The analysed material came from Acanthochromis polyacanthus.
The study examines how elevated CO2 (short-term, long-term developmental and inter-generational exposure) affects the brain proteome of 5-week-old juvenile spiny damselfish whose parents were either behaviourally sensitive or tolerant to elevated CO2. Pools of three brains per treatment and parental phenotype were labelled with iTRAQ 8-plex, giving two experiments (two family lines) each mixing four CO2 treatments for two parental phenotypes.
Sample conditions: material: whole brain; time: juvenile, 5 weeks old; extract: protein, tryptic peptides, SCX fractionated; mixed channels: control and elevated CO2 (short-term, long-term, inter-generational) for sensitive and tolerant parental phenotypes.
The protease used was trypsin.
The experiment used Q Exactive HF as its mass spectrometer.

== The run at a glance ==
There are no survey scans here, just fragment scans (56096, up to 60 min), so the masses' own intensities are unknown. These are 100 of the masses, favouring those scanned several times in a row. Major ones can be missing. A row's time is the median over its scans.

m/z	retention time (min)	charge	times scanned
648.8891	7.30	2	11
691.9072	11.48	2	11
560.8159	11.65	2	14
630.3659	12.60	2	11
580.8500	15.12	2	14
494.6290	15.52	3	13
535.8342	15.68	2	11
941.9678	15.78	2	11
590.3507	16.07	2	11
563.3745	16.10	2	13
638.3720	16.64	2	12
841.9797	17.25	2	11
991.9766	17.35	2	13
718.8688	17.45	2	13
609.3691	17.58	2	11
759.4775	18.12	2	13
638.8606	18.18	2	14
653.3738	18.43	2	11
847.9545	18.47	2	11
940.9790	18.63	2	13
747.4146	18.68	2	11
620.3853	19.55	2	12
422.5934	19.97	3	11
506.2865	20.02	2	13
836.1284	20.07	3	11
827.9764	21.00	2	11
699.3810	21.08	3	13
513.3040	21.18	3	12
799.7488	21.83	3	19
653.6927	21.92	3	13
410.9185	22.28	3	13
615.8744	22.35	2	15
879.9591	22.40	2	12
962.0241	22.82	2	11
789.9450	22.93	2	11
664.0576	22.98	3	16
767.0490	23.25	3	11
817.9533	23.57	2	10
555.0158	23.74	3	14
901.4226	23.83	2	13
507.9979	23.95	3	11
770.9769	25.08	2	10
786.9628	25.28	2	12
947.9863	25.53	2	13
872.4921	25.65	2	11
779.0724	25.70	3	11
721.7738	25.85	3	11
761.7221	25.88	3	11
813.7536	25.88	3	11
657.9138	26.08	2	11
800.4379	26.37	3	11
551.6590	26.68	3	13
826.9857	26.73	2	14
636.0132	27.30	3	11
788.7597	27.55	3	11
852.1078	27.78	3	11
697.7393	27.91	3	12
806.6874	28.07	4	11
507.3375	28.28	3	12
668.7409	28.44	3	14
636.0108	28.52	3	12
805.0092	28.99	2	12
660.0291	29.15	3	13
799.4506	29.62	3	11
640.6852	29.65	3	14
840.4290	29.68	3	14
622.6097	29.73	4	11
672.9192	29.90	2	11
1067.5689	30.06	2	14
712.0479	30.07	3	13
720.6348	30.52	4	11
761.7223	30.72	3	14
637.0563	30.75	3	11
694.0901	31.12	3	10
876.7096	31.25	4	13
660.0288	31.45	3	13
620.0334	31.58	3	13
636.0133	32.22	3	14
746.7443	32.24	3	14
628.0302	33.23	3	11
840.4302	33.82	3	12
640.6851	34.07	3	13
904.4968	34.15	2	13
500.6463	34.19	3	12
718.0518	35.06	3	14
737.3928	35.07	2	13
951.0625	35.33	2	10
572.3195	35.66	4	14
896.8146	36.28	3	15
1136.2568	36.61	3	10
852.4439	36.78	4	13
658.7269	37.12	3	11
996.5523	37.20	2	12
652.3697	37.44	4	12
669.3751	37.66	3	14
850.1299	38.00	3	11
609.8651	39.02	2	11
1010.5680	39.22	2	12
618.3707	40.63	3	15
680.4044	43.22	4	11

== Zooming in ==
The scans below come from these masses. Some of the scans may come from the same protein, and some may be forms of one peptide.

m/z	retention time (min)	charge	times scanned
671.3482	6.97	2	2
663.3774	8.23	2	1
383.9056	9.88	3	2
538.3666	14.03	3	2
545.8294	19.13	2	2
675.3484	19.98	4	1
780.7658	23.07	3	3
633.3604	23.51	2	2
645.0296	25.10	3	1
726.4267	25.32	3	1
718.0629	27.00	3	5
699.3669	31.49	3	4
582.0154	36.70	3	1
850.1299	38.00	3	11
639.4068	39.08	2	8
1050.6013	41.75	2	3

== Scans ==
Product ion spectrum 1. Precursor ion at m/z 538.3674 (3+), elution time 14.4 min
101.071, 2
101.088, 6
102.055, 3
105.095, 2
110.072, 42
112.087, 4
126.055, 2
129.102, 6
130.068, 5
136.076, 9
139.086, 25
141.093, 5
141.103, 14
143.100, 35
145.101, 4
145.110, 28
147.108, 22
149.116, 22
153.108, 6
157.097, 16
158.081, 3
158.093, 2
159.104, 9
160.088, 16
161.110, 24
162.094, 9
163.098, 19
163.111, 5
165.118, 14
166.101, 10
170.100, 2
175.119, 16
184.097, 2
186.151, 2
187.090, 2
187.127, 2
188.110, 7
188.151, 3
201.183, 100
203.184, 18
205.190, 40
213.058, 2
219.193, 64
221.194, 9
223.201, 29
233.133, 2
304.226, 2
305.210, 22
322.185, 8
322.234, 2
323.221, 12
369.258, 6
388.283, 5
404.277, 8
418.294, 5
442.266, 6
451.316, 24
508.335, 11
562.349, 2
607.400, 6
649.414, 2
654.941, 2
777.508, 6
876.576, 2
Best candidate: (itraq8)-K(itraq8)VGIVGK(itraq8)
Certainty: 0.90
Protein: Large ribosomal subunit protein eL43 (A0A3Q1HC50)
Fragment matches:
101.071, 2 <?>
101.088, 6 <?>
102.055, 3 <?>
105.095, 2 <?>
110.072, 42 <?>
112.087, 4 <?>
126.055, 2 <?>
129.102, 6 <?>
130.068, 5 <?>
136.076, 9 <?>
139.086, 25 <?>
141.093, 5 <?>
141.103, 14 <?>
143.100, 35 <?>
145.101, 4 <?>
145.110, 28 <?>
147.108, 22 <?>
149.116, 22 <?>
153.108, 6 <?>
157.097, 16 <?>
158.081, 3 <?>
158.093, 2 <?>
159.104, 9 <?>
160.088, 16 <?>
161.110, 24 <?>
162.094, 9 <?>
163.098, 19 <?>
163.111, 5 <?>
165.118, 14 <?>
166.101, 10 <?>
170.100, 2 <?>
175.119, 16 <?>
184.097, 2 <?>
186.151, 2 <?>
187.090, 2 <?>
187.127, 2 <?>
188.110, 7 <?>
188.151, 3 <?>
201.183, 100 <?>
203.184, 18 <?>
205.190, 40 <?>
213.058, 2 <?>
219.193, 64 <?>
221.194, 9 <?>
223.201, 29 <?>
233.133, 2 <?>
304.226, 2 <?>
305.210, 22 <cleaved tag>
322.185, 8 <?>
322.234, 2 <?>
323.221, 12 <?>
369.258, 6 <b1²⁺>
388.283, 5 <?>
404.277, 8 <?>
418.294, 5 <?>
442.266, 6 <?>
451.316, 24 <y1>
508.335, 11 <y2>
562.349, 2 <?>
607.400, 6 <y3>
649.414, 2 <?>
654.941, 2 <?>
777.508, 6 <y5>
876.576, 2 <y6>

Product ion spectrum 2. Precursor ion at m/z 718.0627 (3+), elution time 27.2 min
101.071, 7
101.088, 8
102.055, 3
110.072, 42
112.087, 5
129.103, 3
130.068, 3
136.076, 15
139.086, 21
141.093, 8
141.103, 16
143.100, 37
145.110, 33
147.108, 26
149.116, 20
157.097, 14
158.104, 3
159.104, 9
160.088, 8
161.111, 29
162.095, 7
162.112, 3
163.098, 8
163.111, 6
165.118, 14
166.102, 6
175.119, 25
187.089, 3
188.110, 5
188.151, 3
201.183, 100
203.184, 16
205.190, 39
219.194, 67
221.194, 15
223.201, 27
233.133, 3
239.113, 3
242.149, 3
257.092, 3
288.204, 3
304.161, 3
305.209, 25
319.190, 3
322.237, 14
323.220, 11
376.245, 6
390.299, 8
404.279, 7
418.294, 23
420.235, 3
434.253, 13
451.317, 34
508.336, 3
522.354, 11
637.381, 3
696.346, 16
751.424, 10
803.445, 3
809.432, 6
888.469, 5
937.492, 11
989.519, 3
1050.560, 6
Best candidate: (itraq8)-EFDIQLLTHNDAK(itraq8)
Certainty: 0.99
Protein: Glutamate--cysteine ligase regulatory subunit (A0A3Q1FDH3)
Fragment matches:
101.071, 7 <immonium Q>
101.088, 8 <?>
102.055, 3 <immonium E>
110.072, 42 <immonium H>
112.087, 5 <?>
129.103, 3 <?>
130.068, 3 <?>
136.076, 15 <?>
139.086, 21 <?>
141.093, 8 <?>
141.103, 16 <?>
143.100, 37 <?>
145.110, 33 <?>
147.108, 26 <?>
149.116, 20 <?>
157.097, 14 <?>
158.104, 3 <?>
159.104, 9 <?>
160.088, 8 <?>
161.111, 29 <?>
162.095, 7 <?>
162.112, 3 <?>
163.098, 8 <?>
163.111, 6 <?>
165.118, 14 <?>
166.102, 6 <?>
175.119, 25 <?>
187.089, 3 <?>
188.110, 5 <?>
188.151, 3 <?>
201.183, 100 <?>
203.184, 16 <?>
205.190, 39 <?>
219.194, 67 <?>
221.194, 15 <?>
223.201, 27 <?>
233.133, 3 <?>
239.113, 3 <?>
242.149, 3 <?>
257.092, 3 <?>
288.204, 3 <?>
304.161, 3 <?>
305.209, 25 <cleaved tag>
319.190, 3 <y3²⁺>
322.237, 14 <?>
323.220, 11 <?>
376.245, 6 <?>
390.299, 8 <?>
404.279, 7 <?>
418.294, 23 <?>
420.235, 3 <?>
434.253, 13 <b1>
451.317, 34 <y1>
508.336, 3 <?>
522.354, 11 <y2>
637.381, 3 <y3>
696.346, 16 <b3>
751.424, 10 <y4>
803.445, 3 <?>
809.432, 6 <b4>
888.469, 5 <y5>
937.492, 11 <b5>
989.519, 3 <y6>
1050.560, 6 <b6>

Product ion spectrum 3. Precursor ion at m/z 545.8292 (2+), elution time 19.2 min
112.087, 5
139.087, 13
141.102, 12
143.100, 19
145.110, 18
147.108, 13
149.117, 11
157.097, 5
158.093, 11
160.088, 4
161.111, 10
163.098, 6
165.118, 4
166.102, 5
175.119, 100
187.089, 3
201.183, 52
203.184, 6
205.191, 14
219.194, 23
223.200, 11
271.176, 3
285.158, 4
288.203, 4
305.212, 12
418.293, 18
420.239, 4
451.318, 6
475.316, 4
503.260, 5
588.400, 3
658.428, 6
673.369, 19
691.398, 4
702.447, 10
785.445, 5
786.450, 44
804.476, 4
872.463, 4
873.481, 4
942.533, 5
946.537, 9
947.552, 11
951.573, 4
Best candidate: (itraq8)-LGINVDR
Certainty: 0.90
Protein: NADH dehydrogenase [ubiquinone] iron-sulfur protein 5 (A0A3Q1F3K7)
Fragment matches:
112.087, 5 <immonium R-NH3>
139.087, 13 <?>
141.102, 12 <?>
143.100, 19 <?>
145.110, 18 <?>
147.108, 13 <?>
149.117, 11 <?>
157.097, 5 <?>
158.093, 11 <y1-NH3>
160.088, 4 <?>
161.111, 10 <?>
163.098, 6 <?>
165.118, 4 <?>
166.102, 5 <?>
175.119, 100 <y1>
187.089, 3 <?>
201.183, 52 <?>
203.184, 6 <?>
205.191, 14 <?>
219.194, 23 <?>
223.200, 11 <?>
271.176, 3 <?>
285.158, 4 <internal-GIN>
288.203, 4 <?>
305.212, 12 <cleaved tag>
418.293, 18 <b1>
420.239, 4 <?>
451.318, 6 <?>
475.316, 4 <b2>
503.260, 5 <y4>
588.400, 3 <b3>
658.428, 6 <?>
673.369, 19 <y6>
691.398, 4 <?>
702.447, 10 <b4>
785.445, 5 <?>
786.450, 44 <?>
804.476, 4 <?>
872.463, 4 <?>
873.481, 4 <?>
942.533, 5 <?>
946.537, 9 <?>
947.552, 11 <?>
951.573, 4 <?>

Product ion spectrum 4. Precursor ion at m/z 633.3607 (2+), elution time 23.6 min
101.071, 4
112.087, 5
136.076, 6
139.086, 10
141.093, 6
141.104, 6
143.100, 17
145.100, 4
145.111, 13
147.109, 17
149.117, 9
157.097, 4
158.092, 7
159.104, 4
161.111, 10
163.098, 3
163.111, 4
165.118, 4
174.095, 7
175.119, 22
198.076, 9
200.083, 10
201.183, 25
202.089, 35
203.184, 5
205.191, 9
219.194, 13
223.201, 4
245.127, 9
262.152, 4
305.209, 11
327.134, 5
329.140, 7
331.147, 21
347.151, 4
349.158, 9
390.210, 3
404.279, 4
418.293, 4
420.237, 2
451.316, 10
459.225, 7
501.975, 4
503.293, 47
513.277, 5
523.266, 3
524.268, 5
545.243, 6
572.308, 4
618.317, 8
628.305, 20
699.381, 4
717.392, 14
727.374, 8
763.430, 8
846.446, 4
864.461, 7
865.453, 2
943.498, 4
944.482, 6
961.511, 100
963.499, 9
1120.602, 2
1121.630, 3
Best candidate: (itraq8)-PFVDIQSR
Certainty: 0.99
Protein: NADH dehydrogenase [ubiquinone] iron-sulfur protein 5 (A0A3Q1F3K7)
Fragment matches:
101.071, 4 <immonium Q>
112.087, 5 <immonium R-NH3>
136.076, 6 <?>
139.086, 10 <?>
141.093, 6 <?>
141.104, 6 <?>
143.100, 17 <?>
145.100, 4 <?>
145.111, 13 <?>
147.109, 17 <?>
149.117, 9 <?>
157.097, 4 <?>
158.092, 7 <y1-NH3>
159.104, 4 <?>
161.111, 10 <?>
163.098, 3 <?>
163.111, 4 <?>
165.118, 4 <?>
174.095, 7 <?>
175.119, 22 <y1>
198.076, 9 <?>
200.083, 10 <?>
201.183, 25 <?>
202.089, 35 <?>
203.184, 5 <?>
205.191, 9 <?>
219.194, 13 <?>
223.201, 4 <?>
245.127, 9 <y2-NH3>
262.152, 4 <y2>
305.209, 11 <?>
327.134, 5 <?>
329.140, 7 <?>
331.147, 21 <?>
347.151, 4 <?>
349.158, 9 <?>
390.210, 3 <y3>
404.279, 4 <?>
418.293, 4 <?>
420.237, 2 <?>
451.316, 10 <?>
459.225, 7 <?>
501.975, 4 <?>
503.293, 47 <y4>
513.277, 5 <?>
523.266, 3 <?>
524.268, 5 <?>
545.243, 6 <?>
572.308, 4 <?>
618.317, 8 <y5>
628.305, 20 <?>
699.381, 4 <y6-H2O>
717.392, 14 <y6>
727.374, 8 <?>
763.430, 8 <b4>
846.446, 4 <y7-H2O>
864.461, 7 <y7>
865.453, 2 <?>
943.498, 4 <?>
944.482, 6 <?>
961.511, 100 <?>
963.499, 9 <?>
1120.602, 2 <?>
1121.630, 3 <?>

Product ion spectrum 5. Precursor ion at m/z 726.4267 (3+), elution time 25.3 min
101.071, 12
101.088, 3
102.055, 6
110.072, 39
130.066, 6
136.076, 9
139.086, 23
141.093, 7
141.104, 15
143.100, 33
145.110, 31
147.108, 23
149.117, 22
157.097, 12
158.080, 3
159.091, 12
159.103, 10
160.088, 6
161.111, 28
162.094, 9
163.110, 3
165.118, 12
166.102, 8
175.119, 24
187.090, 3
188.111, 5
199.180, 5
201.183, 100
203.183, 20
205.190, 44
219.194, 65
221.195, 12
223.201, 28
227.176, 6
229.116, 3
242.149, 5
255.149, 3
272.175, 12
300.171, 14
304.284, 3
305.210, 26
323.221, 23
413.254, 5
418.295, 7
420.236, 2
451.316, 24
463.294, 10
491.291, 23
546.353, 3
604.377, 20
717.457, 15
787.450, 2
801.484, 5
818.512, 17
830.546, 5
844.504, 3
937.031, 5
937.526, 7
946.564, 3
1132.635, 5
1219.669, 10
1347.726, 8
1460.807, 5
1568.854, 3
Best candidate: (itraq8)-WLLLQSGEQPNK(itraq8)R
Certainty: 0.99
Protein: NADH dehydrogenase [ubiquinone] iron-sulfur protein 5 (A0A3Q1F3K7)
Fragment matches:
101.071, 12 <immonium Q>
101.088, 3 <?>
102.055, 6 <immonium E>
110.072, 39 <?>
130.066, 6 <?>
136.076, 9 <?>
139.086, 23 <?>
141.093, 7 <?>
141.104, 15 <?>
143.100, 33 <?>
145.110, 31 <?>
147.108, 23 <?>
149.117, 22 <?>
157.097, 12 <?>
158.080, 3 <?>
159.091, 12 <immonium W>
159.103, 10 <?>
160.088, 6 <?>
161.111, 28 <?>
162.094, 9 <?>
163.110, 3 <?>
165.118, 12 <?>
166.102, 8 <?>
175.119, 24 <y1>
187.090, 3 <?>
188.111, 5 <?>
199.180, 5 <?>
201.183, 100 <?>
203.183, 20 <?>
205.190, 44 <?>
219.194, 65 <?>
221.195, 12 <?>
223.201, 28 <?>
227.176, 6 <?>
229.116, 3 <?>
242.149, 5 <?>
255.149, 3 <?>
272.175, 12 <?>
300.171, 14 <?>
304.284, 3 <?>
305.210, 26 <cleaved tag>
323.221, 23 <?>
413.254, 5 <?>
418.295, 7 <?>
420.236, 2 <?>
451.316, 24 <?>
463.294, 10 <a1>
491.291, 23 <b1>
546.353, 3 <?>
604.377, 20 <b2>
717.457, 15 <b3>
787.450, 2 <y11²⁺>
801.484, 5 <y4-NH3>
818.512, 17 <y4>
830.546, 5 <b4>
844.504, 3 <?>
937.031, 5 <?>
937.526, 7 <?>
946.564, 3 <y5>
1132.635, 5 <y7>
1219.669, 10 <y8>
1347.726, 8 <y9>
1460.807, 5 <y10>
1568.854, 3 <?>

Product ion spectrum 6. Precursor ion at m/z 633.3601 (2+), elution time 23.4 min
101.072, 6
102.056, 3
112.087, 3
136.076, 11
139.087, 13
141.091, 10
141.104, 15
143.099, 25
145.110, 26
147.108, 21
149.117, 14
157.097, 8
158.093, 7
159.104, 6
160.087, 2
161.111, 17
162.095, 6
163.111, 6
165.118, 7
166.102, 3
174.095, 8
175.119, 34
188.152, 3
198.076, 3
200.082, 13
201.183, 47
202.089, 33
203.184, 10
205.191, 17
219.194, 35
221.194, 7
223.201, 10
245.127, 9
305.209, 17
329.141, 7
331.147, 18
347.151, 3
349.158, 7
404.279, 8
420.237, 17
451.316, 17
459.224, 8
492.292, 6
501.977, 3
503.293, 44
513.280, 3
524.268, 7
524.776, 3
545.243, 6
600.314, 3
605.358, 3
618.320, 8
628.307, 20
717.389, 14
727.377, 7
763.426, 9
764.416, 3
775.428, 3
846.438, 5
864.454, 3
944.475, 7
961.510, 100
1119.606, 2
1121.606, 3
Same precursor as scan 4 and at about the same time. Shared peaks include scan 4's b4, y1, y4, y5, y6 and y7.
Best candidate: (itraq8)-PFVDIQSR
Certainty: 0.98
Protein: NADH dehydrogenase [ubiquinone] iron-sulfur protein 5 (A0A3Q1F3K7)
Fragment matches:
101.072, 6 <immonium Q>
102.056, 3 <?>
112.087, 3 <immonium R-NH3>
136.076, 11 <?>
139.087, 13 <?>
141.091, 10 <?>
141.104, 15 <?>
143.099, 25 <?>
145.110, 26 <?>
147.108, 21 <?>
149.117, 14 <?>
157.097, 8 <?>
158.093, 7 <y1-NH3>
159.104, 6 <?>
160.087, 2 <?>
161.111, 17 <?>
162.095, 6 <?>
163.111, 6 <?>
165.118, 7 <?>
166.102, 3 <?>
174.095, 8 <?>
175.119, 34 <y1>
188.152, 3 <?>
198.076, 3 <?>
200.082, 13 <?>
201.183, 47 <?>
202.089, 33 <?>
203.184, 10 <?>
205.191, 17 <?>
219.194, 35 <?>
221.194, 7 <?>
223.201, 10 <?>
245.127, 9 <y2-NH3>
305.209, 17 <?>
329.141, 7 <?>
331.147, 18 <?>
347.151, 3 <?>
349.158, 7 <?>
404.279, 8 <?>
420.237, 17 <?>
451.316, 17 <?>
459.224, 8 <?>
492.292, 6 <?>
501.977, 3 <?>
503.293, 44 <y4>
513.280, 3 <?>
524.268, 7 <?>
524.776, 3 <?>
545.243, 6 <?>
600.314, 3 <y5-H2O>
605.358, 3 <?>
618.320, 8 <y5>
628.307, 20 <?>
717.389, 14 <y6>
727.377, 7 <?>
763.426, 9 <b4>
764.416, 3 <?>
775.428, 3 <?>
846.438, 5 <y7-H2O>
864.454, 3 <y7>
944.475, 7 <?>
961.510, 100 <?>
1119.606, 2 <?>
1121.606, 3 <?>

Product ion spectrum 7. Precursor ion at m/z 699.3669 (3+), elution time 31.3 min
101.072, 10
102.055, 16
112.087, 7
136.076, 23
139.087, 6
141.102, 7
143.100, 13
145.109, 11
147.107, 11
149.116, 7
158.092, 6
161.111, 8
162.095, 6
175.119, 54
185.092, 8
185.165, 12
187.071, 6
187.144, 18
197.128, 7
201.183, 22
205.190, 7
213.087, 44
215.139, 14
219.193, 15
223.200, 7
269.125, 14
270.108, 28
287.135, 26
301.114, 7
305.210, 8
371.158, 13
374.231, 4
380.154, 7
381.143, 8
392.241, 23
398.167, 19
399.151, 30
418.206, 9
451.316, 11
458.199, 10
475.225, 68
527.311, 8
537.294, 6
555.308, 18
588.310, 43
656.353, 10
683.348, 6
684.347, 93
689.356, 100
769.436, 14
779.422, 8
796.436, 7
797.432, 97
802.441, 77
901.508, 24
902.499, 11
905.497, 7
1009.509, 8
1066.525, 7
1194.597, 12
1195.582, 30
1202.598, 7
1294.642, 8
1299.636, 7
Best candidate: unidentified

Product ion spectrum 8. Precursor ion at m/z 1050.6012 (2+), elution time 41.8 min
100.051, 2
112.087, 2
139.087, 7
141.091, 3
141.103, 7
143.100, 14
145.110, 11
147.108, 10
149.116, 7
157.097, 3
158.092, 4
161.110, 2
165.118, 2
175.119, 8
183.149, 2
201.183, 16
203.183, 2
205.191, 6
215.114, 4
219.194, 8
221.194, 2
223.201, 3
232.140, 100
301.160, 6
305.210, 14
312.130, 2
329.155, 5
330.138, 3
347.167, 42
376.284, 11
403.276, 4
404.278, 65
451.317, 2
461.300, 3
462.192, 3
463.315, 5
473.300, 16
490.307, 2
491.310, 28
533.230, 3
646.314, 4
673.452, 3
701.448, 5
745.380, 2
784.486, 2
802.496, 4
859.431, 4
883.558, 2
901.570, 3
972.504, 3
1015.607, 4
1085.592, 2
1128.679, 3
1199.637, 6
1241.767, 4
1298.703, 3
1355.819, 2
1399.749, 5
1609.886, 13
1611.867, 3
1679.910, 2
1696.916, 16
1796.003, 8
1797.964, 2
Best candidate: no confident match

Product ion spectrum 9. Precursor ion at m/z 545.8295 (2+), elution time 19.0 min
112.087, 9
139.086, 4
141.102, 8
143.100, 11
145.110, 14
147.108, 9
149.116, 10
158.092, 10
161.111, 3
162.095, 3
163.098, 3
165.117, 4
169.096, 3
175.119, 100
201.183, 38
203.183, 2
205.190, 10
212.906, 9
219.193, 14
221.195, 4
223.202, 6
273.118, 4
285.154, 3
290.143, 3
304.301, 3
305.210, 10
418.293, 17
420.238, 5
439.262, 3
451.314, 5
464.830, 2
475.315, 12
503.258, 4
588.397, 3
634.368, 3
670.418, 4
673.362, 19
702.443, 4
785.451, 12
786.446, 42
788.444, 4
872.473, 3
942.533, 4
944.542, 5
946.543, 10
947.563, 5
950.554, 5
The same precursor as scan 3 and at about the same time. Shared peaks include that scan's b1, b2, b3, b4, y1, y4 and y6.
Best candidate: (itraq8)-LGINVDR
Certainty: 0.99
Protein: NADH dehydrogenase [ubiquinone] iron-sulfur protein 5 (A0A3Q1F3K7)
Fragment matches:
112.087, 9 <immonium R-NH3>
139.086, 4 <?>
141.102, 8 <?>
143.100, 11 <?>
145.110, 14 <?>
147.108, 9 <?>
149.116, 10 <?>
158.092, 10 <y1-NH3>
161.111, 3 <?>
162.095, 3 <?>
163.098, 3 <?>
165.117, 4 <?>
169.096, 3 <?>
175.119, 100 <y1>
201.183, 38 <?>
203.183, 2 <?>
205.190, 10 <?>
212.906, 9 <?>
219.193, 14 <?>
221.195, 4 <?>
223.202, 6 <?>
273.118, 4 <y2-NH3>
285.154, 3 <internal-GIN>
290.143, 3 <y2>
304.301, 3 <?>
305.210, 10 <cleaved tag>
418.293, 17 <b1>
420.238, 5 <?>
439.262, 3 <?>
451.314, 5 <?>
464.830, 2 <?>
475.315, 12 <b2>
503.258, 4 <y4>
588.397, 3 <b3>
634.368, 3 <?>
670.418, 4 <?>
673.362, 19 <y6>
702.443, 4 <b4>
785.451, 12 <?>
786.446, 42 <?>
788.444, 4 <?>
872.473, 3 <?>
942.533, 4 <?>
944.542, 5 <?>
946.543, 10 <?>
947.563, 5 <?>
950.554, 5 <?>

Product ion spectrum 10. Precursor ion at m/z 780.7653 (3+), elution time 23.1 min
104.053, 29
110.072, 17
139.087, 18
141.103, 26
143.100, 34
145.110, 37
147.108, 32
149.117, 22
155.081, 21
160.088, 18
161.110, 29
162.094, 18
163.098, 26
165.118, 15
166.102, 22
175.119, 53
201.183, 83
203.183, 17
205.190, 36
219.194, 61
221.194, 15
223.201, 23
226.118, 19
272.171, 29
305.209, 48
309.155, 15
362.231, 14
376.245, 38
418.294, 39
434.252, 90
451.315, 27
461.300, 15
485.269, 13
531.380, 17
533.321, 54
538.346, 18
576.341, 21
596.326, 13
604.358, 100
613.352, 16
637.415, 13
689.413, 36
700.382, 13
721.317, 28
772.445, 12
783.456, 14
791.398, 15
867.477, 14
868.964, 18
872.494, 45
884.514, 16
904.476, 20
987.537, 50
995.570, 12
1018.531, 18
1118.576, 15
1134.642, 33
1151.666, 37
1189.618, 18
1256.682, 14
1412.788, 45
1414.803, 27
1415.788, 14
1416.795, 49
Best candidate: (itraq8)-EVAPAGTGMAPGLTGIAGGRPR
Certainty: 0.99
Protein: Si:ch73-132f6.5 (A0A3Q1GE46)
Fragment matches:
104.053, 29 <immonium M>
110.072, 17 <?>
139.087, 18 <?>
141.103, 26 <?>
143.100, 34 <?>
145.110, 37 <?>
147.108, 32 <?>
149.117, 22 <?>
155.081, 21 <?>
160.088, 18 <?>
161.110, 29 <?>
162.094, 18 <?>
163.098, 26 <?>
165.118, 15 <?>
166.102, 22 <?>
175.119, 53 <y1>
201.183, 83 <?>
203.183, 17 <?>
205.190, 36 <?>
219.194, 61 <?>
221.194, 15 <?>
223.201, 23 <?>
226.118, 19 <internal-PAG>
272.171, 29 <y2>
305.209, 48 <cleaved tag>
309.155, 15 <?>
362.231, 14 <?>
376.245, 38 <?>
418.294, 39 <?>
434.252, 90 <b1>
451.315, 27 <?>
461.300, 15 <?>
485.269, 13 <?>
531.380, 17 <?>
533.321, 54 <b2>
538.346, 18 <?>
576.341, 21 <y12²⁺>
596.326, 13 <y6-NH3>
604.358, 100 <b3>
613.352, 16 <y6>
637.415, 13 <?>
689.413, 36 <?>
700.382, 13 <?>
721.317, 28 <?>
772.445, 12 <b5>
783.456, 14 <y8>
791.398, 15 <?>
867.477, 14 <y9-NH3>
868.964, 18 <y19²⁺>
872.494, 45 <?>
884.514, 16 <y9>
904.476, 20 <y20²⁺>
987.537, 50 <b8>
995.570, 12 <?>
1018.531, 18 <?>
1118.576, 15 <b9>
1134.642, 33 <y12-NH3>
1151.666, 37 <y12>
1189.618, 18 <b10>
1256.682, 14 <?>
1412.788, 45 <?>
1414.803, 27 <?>
1415.788, 14 <?>
1416.795, 49 <?>

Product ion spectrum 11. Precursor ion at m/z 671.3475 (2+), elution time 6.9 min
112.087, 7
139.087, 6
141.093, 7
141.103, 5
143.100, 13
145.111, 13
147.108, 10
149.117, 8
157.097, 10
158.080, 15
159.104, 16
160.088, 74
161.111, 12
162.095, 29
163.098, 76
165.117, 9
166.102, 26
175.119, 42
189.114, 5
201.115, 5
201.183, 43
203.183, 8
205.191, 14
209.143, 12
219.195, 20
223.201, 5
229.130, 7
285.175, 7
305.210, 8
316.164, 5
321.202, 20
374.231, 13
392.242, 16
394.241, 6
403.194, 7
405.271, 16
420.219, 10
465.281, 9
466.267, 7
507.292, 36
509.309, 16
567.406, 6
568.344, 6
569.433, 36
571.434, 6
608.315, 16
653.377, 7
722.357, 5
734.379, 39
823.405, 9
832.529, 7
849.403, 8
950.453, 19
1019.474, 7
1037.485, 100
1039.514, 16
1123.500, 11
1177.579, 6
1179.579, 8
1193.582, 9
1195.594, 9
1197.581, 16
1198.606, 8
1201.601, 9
Best candidate: (itraq8)-STDNTVSSAR
Certainty: 0.99
Protein: Nuclear speckle splicing regulatory protein 1 (A0A3Q1FFX5)
Fragment matches:
112.087, 7 <immonium R-NH3>
139.087, 6 <?>
141.093, 7 <?>
141.103, 5 <?>
143.100, 13 <?>
145.111, 13 <?>
147.108, 10 <?>
149.117, 8 <?>
157.097, 10 <?>
158.080, 15 <?>
159.104, 16 <?>
160.088, 74 <?>
161.111, 12 <?>
162.095, 29 <?>
163.098, 76 <?>
165.117, 9 <?>
166.102, 26 <?>
175.119, 42 <y1>
189.114, 5 <?>
201.115, 5 <?>
201.183, 43 <?>
203.183, 8 <?>
205.191, 14 <?>
209.143, 12 <?>
219.195, 20 <?>
223.201, 5 <?>
229.130, 7 <y2-NH3>
285.175, 7 <?>
305.210, 8 <cleaved tag>
316.164, 5 <y3-NH3>
321.202, 20 <?>
374.231, 13 <?>
392.242, 16 <b1>
394.241, 6 <?>
403.194, 7 <y4-NH3>
405.271, 16 <?>
420.219, 10 <y4>
465.281, 9 <?>
466.267, 7 <?>
507.292, 36 <?>
509.309, 16 <?>
567.406, 6 <?>
568.344, 6 <?>
569.433, 36 <?>
571.434, 6 <?>
608.315, 16 <b3>
653.377, 7 <?>
722.357, 5 <b4>
734.379, 39 <y7>
823.405, 9 <b5>
832.529, 7 <?>
849.403, 8 <y8>
950.453, 19 <y9>
1019.474, 7 <?>
1037.485, 100 <?>
1039.514, 16 <?>
1123.500, 11 <?>
1177.579, 6 <?>
1179.579, 8 <?>
1193.582, 9 <?>
1195.594, 9 <?>
1197.581, 16 <?>
1198.606, 8 <?>
1201.601, 9 <?>

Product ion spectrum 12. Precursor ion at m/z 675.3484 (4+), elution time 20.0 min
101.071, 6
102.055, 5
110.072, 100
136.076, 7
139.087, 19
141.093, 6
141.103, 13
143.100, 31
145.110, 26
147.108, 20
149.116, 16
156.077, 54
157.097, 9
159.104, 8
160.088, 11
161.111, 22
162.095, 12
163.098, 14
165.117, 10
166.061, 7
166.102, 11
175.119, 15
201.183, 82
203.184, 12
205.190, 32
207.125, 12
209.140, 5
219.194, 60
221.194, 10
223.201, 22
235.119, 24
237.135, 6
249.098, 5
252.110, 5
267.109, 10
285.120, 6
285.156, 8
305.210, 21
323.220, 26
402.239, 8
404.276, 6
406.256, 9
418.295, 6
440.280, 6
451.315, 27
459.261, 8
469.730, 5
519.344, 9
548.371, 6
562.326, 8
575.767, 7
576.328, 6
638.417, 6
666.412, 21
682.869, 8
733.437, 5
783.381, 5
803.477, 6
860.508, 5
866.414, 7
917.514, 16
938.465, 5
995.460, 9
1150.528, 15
Best candidate: not identified

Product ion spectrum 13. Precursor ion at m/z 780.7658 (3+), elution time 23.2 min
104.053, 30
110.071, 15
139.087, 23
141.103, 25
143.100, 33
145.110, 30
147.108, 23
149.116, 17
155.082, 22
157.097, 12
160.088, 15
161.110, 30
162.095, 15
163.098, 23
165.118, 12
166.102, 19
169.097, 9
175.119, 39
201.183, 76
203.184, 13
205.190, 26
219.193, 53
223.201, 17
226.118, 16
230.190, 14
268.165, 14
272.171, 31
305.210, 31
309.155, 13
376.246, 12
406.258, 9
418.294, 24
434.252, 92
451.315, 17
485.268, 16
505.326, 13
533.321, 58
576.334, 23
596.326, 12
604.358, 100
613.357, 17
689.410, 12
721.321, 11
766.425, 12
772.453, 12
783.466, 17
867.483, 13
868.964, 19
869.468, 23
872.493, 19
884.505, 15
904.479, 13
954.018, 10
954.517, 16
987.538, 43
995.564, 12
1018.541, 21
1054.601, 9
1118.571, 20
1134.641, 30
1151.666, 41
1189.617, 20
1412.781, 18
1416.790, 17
The same precursor as scan 10 and at about the same time. The peaks in common include scan 10's y2, y6, y8, y9, y12, y12²⁺, y19²⁺ and y20²⁺.
Best candidate: (itraq8)-EVAPAGTGMAPGLTGIAGGRPR
Certainty: 0.99
Protein: Si:ch73-132f6.5 (A0A3Q1GE46)
Fragment matches:
104.053, 30 <immonium M>
110.071, 15 <?>
139.087, 23 <?>
141.103, 25 <internal-AP-CO>
143.100, 33 <?>
145.110, 30 <?>
147.108, 23 <?>
149.116, 17 <?>
155.082, 22 <internal-PG>
157.097, 12 <?>
160.088, 15 <?>
161.110, 30 <?>
162.095, 15 <?>
163.098, 23 <?>
165.118, 12 <?>
166.102, 19 <?>
169.097, 9 <internal-AP>
175.119, 39 <y1>
201.183, 76 <?>
203.184, 13 <?>
205.190, 26 <?>
219.193, 53 <?>
223.201, 17 <?>
226.118, 16 <internal-PAG>
230.190, 14 <?>
268.165, 14 <internal-VAP>
272.171, 31 <y2>
305.210, 31 <cleaved tag>
309.155, 13 <?>
376.246, 12 <?>
406.258, 9 <a1>
418.294, 24 <?>
434.252, 92 <b1>
451.315, 17 <?>
485.268, 16 <?>
505.326, 13 <a2>
533.321, 58 <b2>
576.334, 23 <y12²⁺>
596.326, 12 <y6-NH3>
604.358, 100 <b3>
613.357, 17 <y6>
689.410, 12 <?>
721.321, 11 <?>
766.425, 12 <y8-NH3>
772.453, 12 <b5>
783.466, 17 <y8>
867.483, 13 <y9-NH3>
868.964, 19 <y19²⁺>
869.468, 23 <y19²⁺ M+1>
872.493, 19 <?>
884.505, 15 <y9>
904.479, 13 <y20²⁺>
954.018, 10 <y21²⁺>
954.517, 16 <y21²⁺ M+1>
987.538, 43 <b8>
995.564, 12 <?>
1018.541, 21 <?>
1054.601, 9 <y11>
1118.571, 20 <b9>
1134.641, 30 <y12-NH3>
1151.666, 41 <y12>
1189.617, 20 <b10>
1412.781, 18 <?>
1416.790, 17 <?>

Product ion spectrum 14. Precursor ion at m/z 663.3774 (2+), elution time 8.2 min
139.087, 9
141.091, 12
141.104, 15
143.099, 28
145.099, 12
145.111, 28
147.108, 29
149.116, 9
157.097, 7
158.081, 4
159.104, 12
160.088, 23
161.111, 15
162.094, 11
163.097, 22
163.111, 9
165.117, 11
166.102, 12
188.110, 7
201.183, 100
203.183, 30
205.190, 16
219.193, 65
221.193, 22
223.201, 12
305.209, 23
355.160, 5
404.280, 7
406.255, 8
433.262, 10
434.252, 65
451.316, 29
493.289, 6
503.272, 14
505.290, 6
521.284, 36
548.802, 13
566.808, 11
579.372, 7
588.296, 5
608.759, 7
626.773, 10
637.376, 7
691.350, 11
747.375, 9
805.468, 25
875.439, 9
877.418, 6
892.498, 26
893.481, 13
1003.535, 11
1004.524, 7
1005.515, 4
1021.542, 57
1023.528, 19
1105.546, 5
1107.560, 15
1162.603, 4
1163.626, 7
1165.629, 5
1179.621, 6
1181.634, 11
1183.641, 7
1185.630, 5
Best candidate: no peptide assigned

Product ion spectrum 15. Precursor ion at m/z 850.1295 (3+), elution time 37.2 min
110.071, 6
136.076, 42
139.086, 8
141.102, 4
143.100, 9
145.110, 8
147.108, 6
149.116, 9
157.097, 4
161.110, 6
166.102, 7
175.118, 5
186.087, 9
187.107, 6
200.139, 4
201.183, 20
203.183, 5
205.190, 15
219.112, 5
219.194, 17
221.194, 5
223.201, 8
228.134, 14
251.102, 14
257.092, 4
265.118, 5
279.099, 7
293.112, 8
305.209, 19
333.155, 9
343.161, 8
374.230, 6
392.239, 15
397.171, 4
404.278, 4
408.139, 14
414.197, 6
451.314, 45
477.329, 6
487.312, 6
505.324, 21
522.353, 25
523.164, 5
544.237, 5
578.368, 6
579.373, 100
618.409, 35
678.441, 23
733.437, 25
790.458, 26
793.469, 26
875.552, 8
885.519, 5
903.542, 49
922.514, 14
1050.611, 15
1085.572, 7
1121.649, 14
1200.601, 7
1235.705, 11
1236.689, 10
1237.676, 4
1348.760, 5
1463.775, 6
Best candidate: no confident match

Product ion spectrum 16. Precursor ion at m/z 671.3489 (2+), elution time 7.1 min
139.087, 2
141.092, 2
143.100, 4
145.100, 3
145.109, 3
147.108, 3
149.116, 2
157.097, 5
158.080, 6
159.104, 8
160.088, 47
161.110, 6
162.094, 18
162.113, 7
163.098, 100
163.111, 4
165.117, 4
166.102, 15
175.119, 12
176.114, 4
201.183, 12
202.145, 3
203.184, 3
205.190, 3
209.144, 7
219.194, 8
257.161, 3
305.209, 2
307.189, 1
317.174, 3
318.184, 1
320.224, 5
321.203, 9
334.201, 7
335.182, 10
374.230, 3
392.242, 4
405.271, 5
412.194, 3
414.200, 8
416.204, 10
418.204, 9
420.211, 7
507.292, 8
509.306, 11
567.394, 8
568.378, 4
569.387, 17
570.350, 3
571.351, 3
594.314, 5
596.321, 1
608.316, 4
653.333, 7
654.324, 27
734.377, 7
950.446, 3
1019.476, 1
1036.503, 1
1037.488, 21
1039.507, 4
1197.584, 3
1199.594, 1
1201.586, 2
The same precursor as scan 11 and at about the same time. Recurring here: scan 11's b1, b3, y1, y4, y7 and y9.
Best candidate: (itraq8)-STDNTVSSAR
Certainty: 0.90
Protein: Nuclear speckle splicing regulatory protein 1 (A0A3Q1FFX5)
Fragment matches:
139.087, 2 <?>
141.092, 2 <?>
143.100, 4 <?>
145.100, 3 <?>
145.109, 3 <?>
147.108, 3 <?>
149.116, 2 <?>
157.097, 5 <?>
158.080, 6 <?>
159.104, 8 <?>
160.088, 47 <?>
161.110, 6 <?>
162.094, 18 <?>
162.113, 7 <?>
163.098, 100 <?>
163.111, 4 <?>
165.117, 4 <?>
166.102, 15 <?>
175.119, 12 <y1>
176.114, 4 <?>
201.183, 12 <?>
202.145, 3 <?>
203.184, 3 <?>
205.190, 3 <?>
209.144, 7 <?>
219.194, 8 <?>
257.161, 3 <?>
305.209, 2 <cleaved tag>
307.189, 1 <?>
317.174, 3 <?>
318.184, 1 <?>
320.224, 5 <?>
321.203, 9 <?>
334.201, 7 <?>
335.182, 10 <?>
374.230, 3 <?>
392.242, 4 <b1>
405.271, 5 <?>
412.194, 3 <?>
414.200, 8 <?>
416.204, 10 <y8-H2O²⁺>
418.204, 9 <?>
420.211, 7 <y4>
507.292, 8 <?>
509.306, 11 <?>
567.394, 8 <?>
568.378, 4 <?>
569.387, 17 <?>
570.350, 3 <?>
571.351, 3 <?>
594.314, 5 <?>
596.321, 1 <?>
608.316, 4 <b3>
653.333, 7 <?>
654.324, 27 <?>
734.377, 7 <y7>
950.446, 3 <y9>
1019.476, 1 <?>
1036.503, 1 <?>
1037.488, 21 <?>
1039.507, 4 <?>
1197.584, 3 <?>
1199.594, 1 <?>
1201.586, 2 <?>

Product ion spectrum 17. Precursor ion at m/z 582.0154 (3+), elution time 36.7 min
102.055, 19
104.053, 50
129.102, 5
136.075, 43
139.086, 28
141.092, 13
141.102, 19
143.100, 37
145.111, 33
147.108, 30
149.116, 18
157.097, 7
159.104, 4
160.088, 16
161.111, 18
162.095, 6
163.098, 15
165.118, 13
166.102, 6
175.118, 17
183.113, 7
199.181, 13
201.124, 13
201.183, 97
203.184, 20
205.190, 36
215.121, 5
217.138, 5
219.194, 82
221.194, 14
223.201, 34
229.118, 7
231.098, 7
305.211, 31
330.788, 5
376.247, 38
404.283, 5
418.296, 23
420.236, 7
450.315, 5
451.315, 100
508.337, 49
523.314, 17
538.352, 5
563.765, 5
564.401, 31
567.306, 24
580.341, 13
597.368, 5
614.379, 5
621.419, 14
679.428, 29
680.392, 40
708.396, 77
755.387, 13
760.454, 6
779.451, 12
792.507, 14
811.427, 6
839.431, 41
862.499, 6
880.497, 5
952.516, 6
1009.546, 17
Best candidate: (itraq8)-AFGQMLLDLK(itraq8)
Certainty: 0.99
Protein: Si:ch73-132f6.5 (A0A3Q1GE46)
Fragment matches:
102.055, 19 <?>
104.053, 50 <immonium M>
129.102, 5 <?>
136.075, 43 <?>
139.086, 28 <?>
141.092, 13 <?>
141.102, 19 <?>
143.100, 37 <?>
145.111, 33 <?>
147.108, 30 <?>
149.116, 18 <?>
157.097, 7 <?>
159.104, 4 <?>
160.088, 16 <?>
161.111, 18 <?>
162.095, 6 <?>
163.098, 15 <?>
165.118, 13 <?>
166.102, 6 <?>
175.118, 17 <?>
183.113, 7 <?>
199.181, 13 <?>
201.124, 13 <?>
201.183, 97 <?>
203.184, 20 <?>
205.190, 36 <?>
215.121, 5 <?>
217.138, 5 <?>
219.194, 82 <?>
221.194, 14 <?>
223.201, 34 <?>
229.118, 7 <?>
231.098, 7 <?>
305.211, 31 <cleaved tag>
330.788, 5 <?>
376.247, 38 <b1>
404.283, 5 <?>
418.296, 23 <?>
420.236, 7 <?>
450.315, 5 <?>
451.315, 100 <y1>
508.337, 49 <?>
523.314, 17 <b2>
538.352, 5 <?>
563.765, 5 <?>
564.401, 31 <y2>
567.306, 24 <?>
580.341, 13 <b3>
597.368, 5 <?>
614.379, 5 <?>
621.419, 14 <?>
679.428, 29 <y3>
680.392, 40 <?>
708.396, 77 <b4>
755.387, 13 <?>
760.454, 6 <?>
779.451, 12 <?>
792.507, 14 <y4>
811.427, 6 <?>
839.431, 41 <b5>
862.499, 6 <?>
880.497, 5 <?>
952.516, 6 <b6>
1009.546, 17 <?>

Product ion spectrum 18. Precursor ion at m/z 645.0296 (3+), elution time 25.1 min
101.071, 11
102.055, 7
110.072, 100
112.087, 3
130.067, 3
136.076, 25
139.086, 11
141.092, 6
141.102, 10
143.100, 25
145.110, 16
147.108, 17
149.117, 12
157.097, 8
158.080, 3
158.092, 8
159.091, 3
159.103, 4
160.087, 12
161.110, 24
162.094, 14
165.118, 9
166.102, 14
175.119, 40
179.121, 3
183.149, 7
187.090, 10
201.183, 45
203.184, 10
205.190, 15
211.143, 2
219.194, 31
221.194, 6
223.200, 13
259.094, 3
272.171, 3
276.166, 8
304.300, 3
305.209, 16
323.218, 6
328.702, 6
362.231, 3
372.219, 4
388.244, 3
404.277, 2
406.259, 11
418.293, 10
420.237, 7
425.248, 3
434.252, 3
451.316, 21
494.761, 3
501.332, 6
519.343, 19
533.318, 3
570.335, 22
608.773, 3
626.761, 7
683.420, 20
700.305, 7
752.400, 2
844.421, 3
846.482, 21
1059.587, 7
Best candidate: (itraq8)-TLHSMNVYLGAGPIR
Certainty: 0.90
Protein: Si:ch73-132f6.5 (A0A3Q1GE46)
Fragment matches:
101.071, 11 <?>
102.055, 7 <?>
110.072, 100 <immonium H>
112.087, 3 <immonium R-NH3>
130.067, 3 <?>
136.076, 25 <immonium Y>
139.086, 11 <?>
141.092, 6 <?>
141.102, 10 <?>
143.100, 25 <?>
145.110, 16 <?>
147.108, 17 <?>
149.117, 12 <?>
157.097, 8 <?>
158.080, 3 <?>
158.092, 8 <y1-NH3>
159.091, 3 <?>
159.103, 4 <?>
160.087, 12 <?>
161.110, 24 <?>
162.094, 14 <?>
165.118, 9 <?>
166.102, 14 <?>
175.119, 40 <y1>
179.121, 3 <?>
183.149, 7 <?>
187.090, 10 <?>
201.183, 45 <?>
203.184, 10 <?>
205.190, 15 <?>
211.143, 2 <?>
219.194, 31 <?>
221.194, 6 <?>
223.200, 13 <?>
259.094, 3 <?>
272.171, 3 <?>
276.166, 8 <?>
304.300, 3 <?>
305.209, 16 <cleaved tag>
323.218, 6 <?>
328.702, 6 <b3²⁺>
362.231, 3 <?>
372.219, 4 <b4²⁺>
388.244, 3 <?>
404.277, 2 <?>
406.259, 11 <b1>
418.293, 10 <?>
420.237, 7 <?>
425.248, 3 <y4-NH3>
434.252, 3 <?>
451.316, 21 <?>
494.761, 3 <b6²⁺>
501.332, 6 <b2-H2O>
519.343, 19 <b2>
533.318, 3 <?>
570.335, 22 <y6>
608.773, 3 <?>
626.761, 7 <?>
683.420, 20 <y7>
700.305, 7 <?>
752.400, 2 <?>
844.421, 3 <?>
846.482, 21 <y8>
1059.587, 7 <y10>

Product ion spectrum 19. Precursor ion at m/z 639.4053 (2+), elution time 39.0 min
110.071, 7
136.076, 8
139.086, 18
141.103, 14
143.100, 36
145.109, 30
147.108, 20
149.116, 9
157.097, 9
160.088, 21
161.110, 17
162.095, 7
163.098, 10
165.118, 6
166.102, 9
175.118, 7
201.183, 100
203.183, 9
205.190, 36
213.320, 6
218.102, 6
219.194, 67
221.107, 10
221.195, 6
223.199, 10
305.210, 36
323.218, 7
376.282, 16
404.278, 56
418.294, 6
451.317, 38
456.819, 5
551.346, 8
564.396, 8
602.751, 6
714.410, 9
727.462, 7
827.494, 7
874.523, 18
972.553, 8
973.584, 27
Best candidate: unidentified

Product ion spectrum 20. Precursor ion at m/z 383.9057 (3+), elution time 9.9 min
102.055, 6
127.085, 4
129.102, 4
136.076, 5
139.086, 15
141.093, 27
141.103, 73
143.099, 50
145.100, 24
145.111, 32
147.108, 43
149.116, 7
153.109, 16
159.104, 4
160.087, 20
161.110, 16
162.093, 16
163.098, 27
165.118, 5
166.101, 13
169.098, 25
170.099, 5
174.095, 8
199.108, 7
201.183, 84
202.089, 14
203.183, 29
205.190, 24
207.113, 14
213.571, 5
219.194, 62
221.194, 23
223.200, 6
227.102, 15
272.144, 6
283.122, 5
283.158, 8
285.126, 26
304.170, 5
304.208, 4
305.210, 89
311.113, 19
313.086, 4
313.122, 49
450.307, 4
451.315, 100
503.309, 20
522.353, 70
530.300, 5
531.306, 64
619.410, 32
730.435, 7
Best candidate: unknown

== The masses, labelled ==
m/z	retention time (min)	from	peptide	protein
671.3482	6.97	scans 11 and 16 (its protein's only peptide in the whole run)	(itraq8)-STDNTVSSAR	Nuclear speckle splicing regulatory protein 1 (A0A3Q1FFX5) (rests on one peptide)
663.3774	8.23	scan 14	no label	-
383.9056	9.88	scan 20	no label	-
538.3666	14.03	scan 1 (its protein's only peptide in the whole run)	(itraq8)-K(itraq8)VGIVGK(itraq8)	Large ribosomal subunit protein eL43 (A0A3Q1HC50) (rests on one peptide)
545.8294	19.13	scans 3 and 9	(itraq8)-LGINVDR	NADH dehydrogenase [ubiquinone] iron-sulfur protein 5 (A0A3Q1F3K7)
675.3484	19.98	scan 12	no label	-
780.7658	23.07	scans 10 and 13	(itraq8)-EVAPAGTGMAPGLTGIAGGRPR	Si:ch73-132f6.5 (A0A3Q1GE46)
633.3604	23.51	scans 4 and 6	(itraq8)-PFVDIQSR	NADH dehydrogenase [ubiquinone] iron-sulfur protein 5 (A0A3Q1F3K7)
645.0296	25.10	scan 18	(itraq8)-TLHSMNVYLGAGPIR	Si:ch73-132f6.5 (A0A3Q1GE46)
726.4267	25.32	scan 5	(itraq8)-WLLLQSGEQPNK(itraq8)R	NADH dehydrogenase [ubiquinone] iron-sulfur protein 5 (A0A3Q1F3K7)
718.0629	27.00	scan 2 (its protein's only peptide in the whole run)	(itraq8)-EFDIQLLTHNDAK(itraq8)	Glutamate--cysteine ligase regulatory subunit (A0A3Q1FDH3) (rests on one peptide)
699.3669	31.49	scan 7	no label	-
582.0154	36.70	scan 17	(itraq8)-AFGQMLLDLK(itraq8)	Si:ch73-132f6.5 (A0A3Q1GE46)
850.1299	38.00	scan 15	no label	-
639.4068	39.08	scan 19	no label	-
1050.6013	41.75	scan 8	no label	-

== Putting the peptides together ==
- Scans 3, 4, 5, 6 and 9: 3 peptides of NADH dehydrogenase [ubiquinone] iron-sulfur protein 5 (A0A3Q1F3K7). These scans cover residues 2-29 of its 108 residues.
- Scans 10, 13, 17 and 18: 3 peptides of Si:ch73-132f6.5 (A0A3Q1GE46). These scans cover residues 173-187, 438-459 and 614-623 of its 635 residues.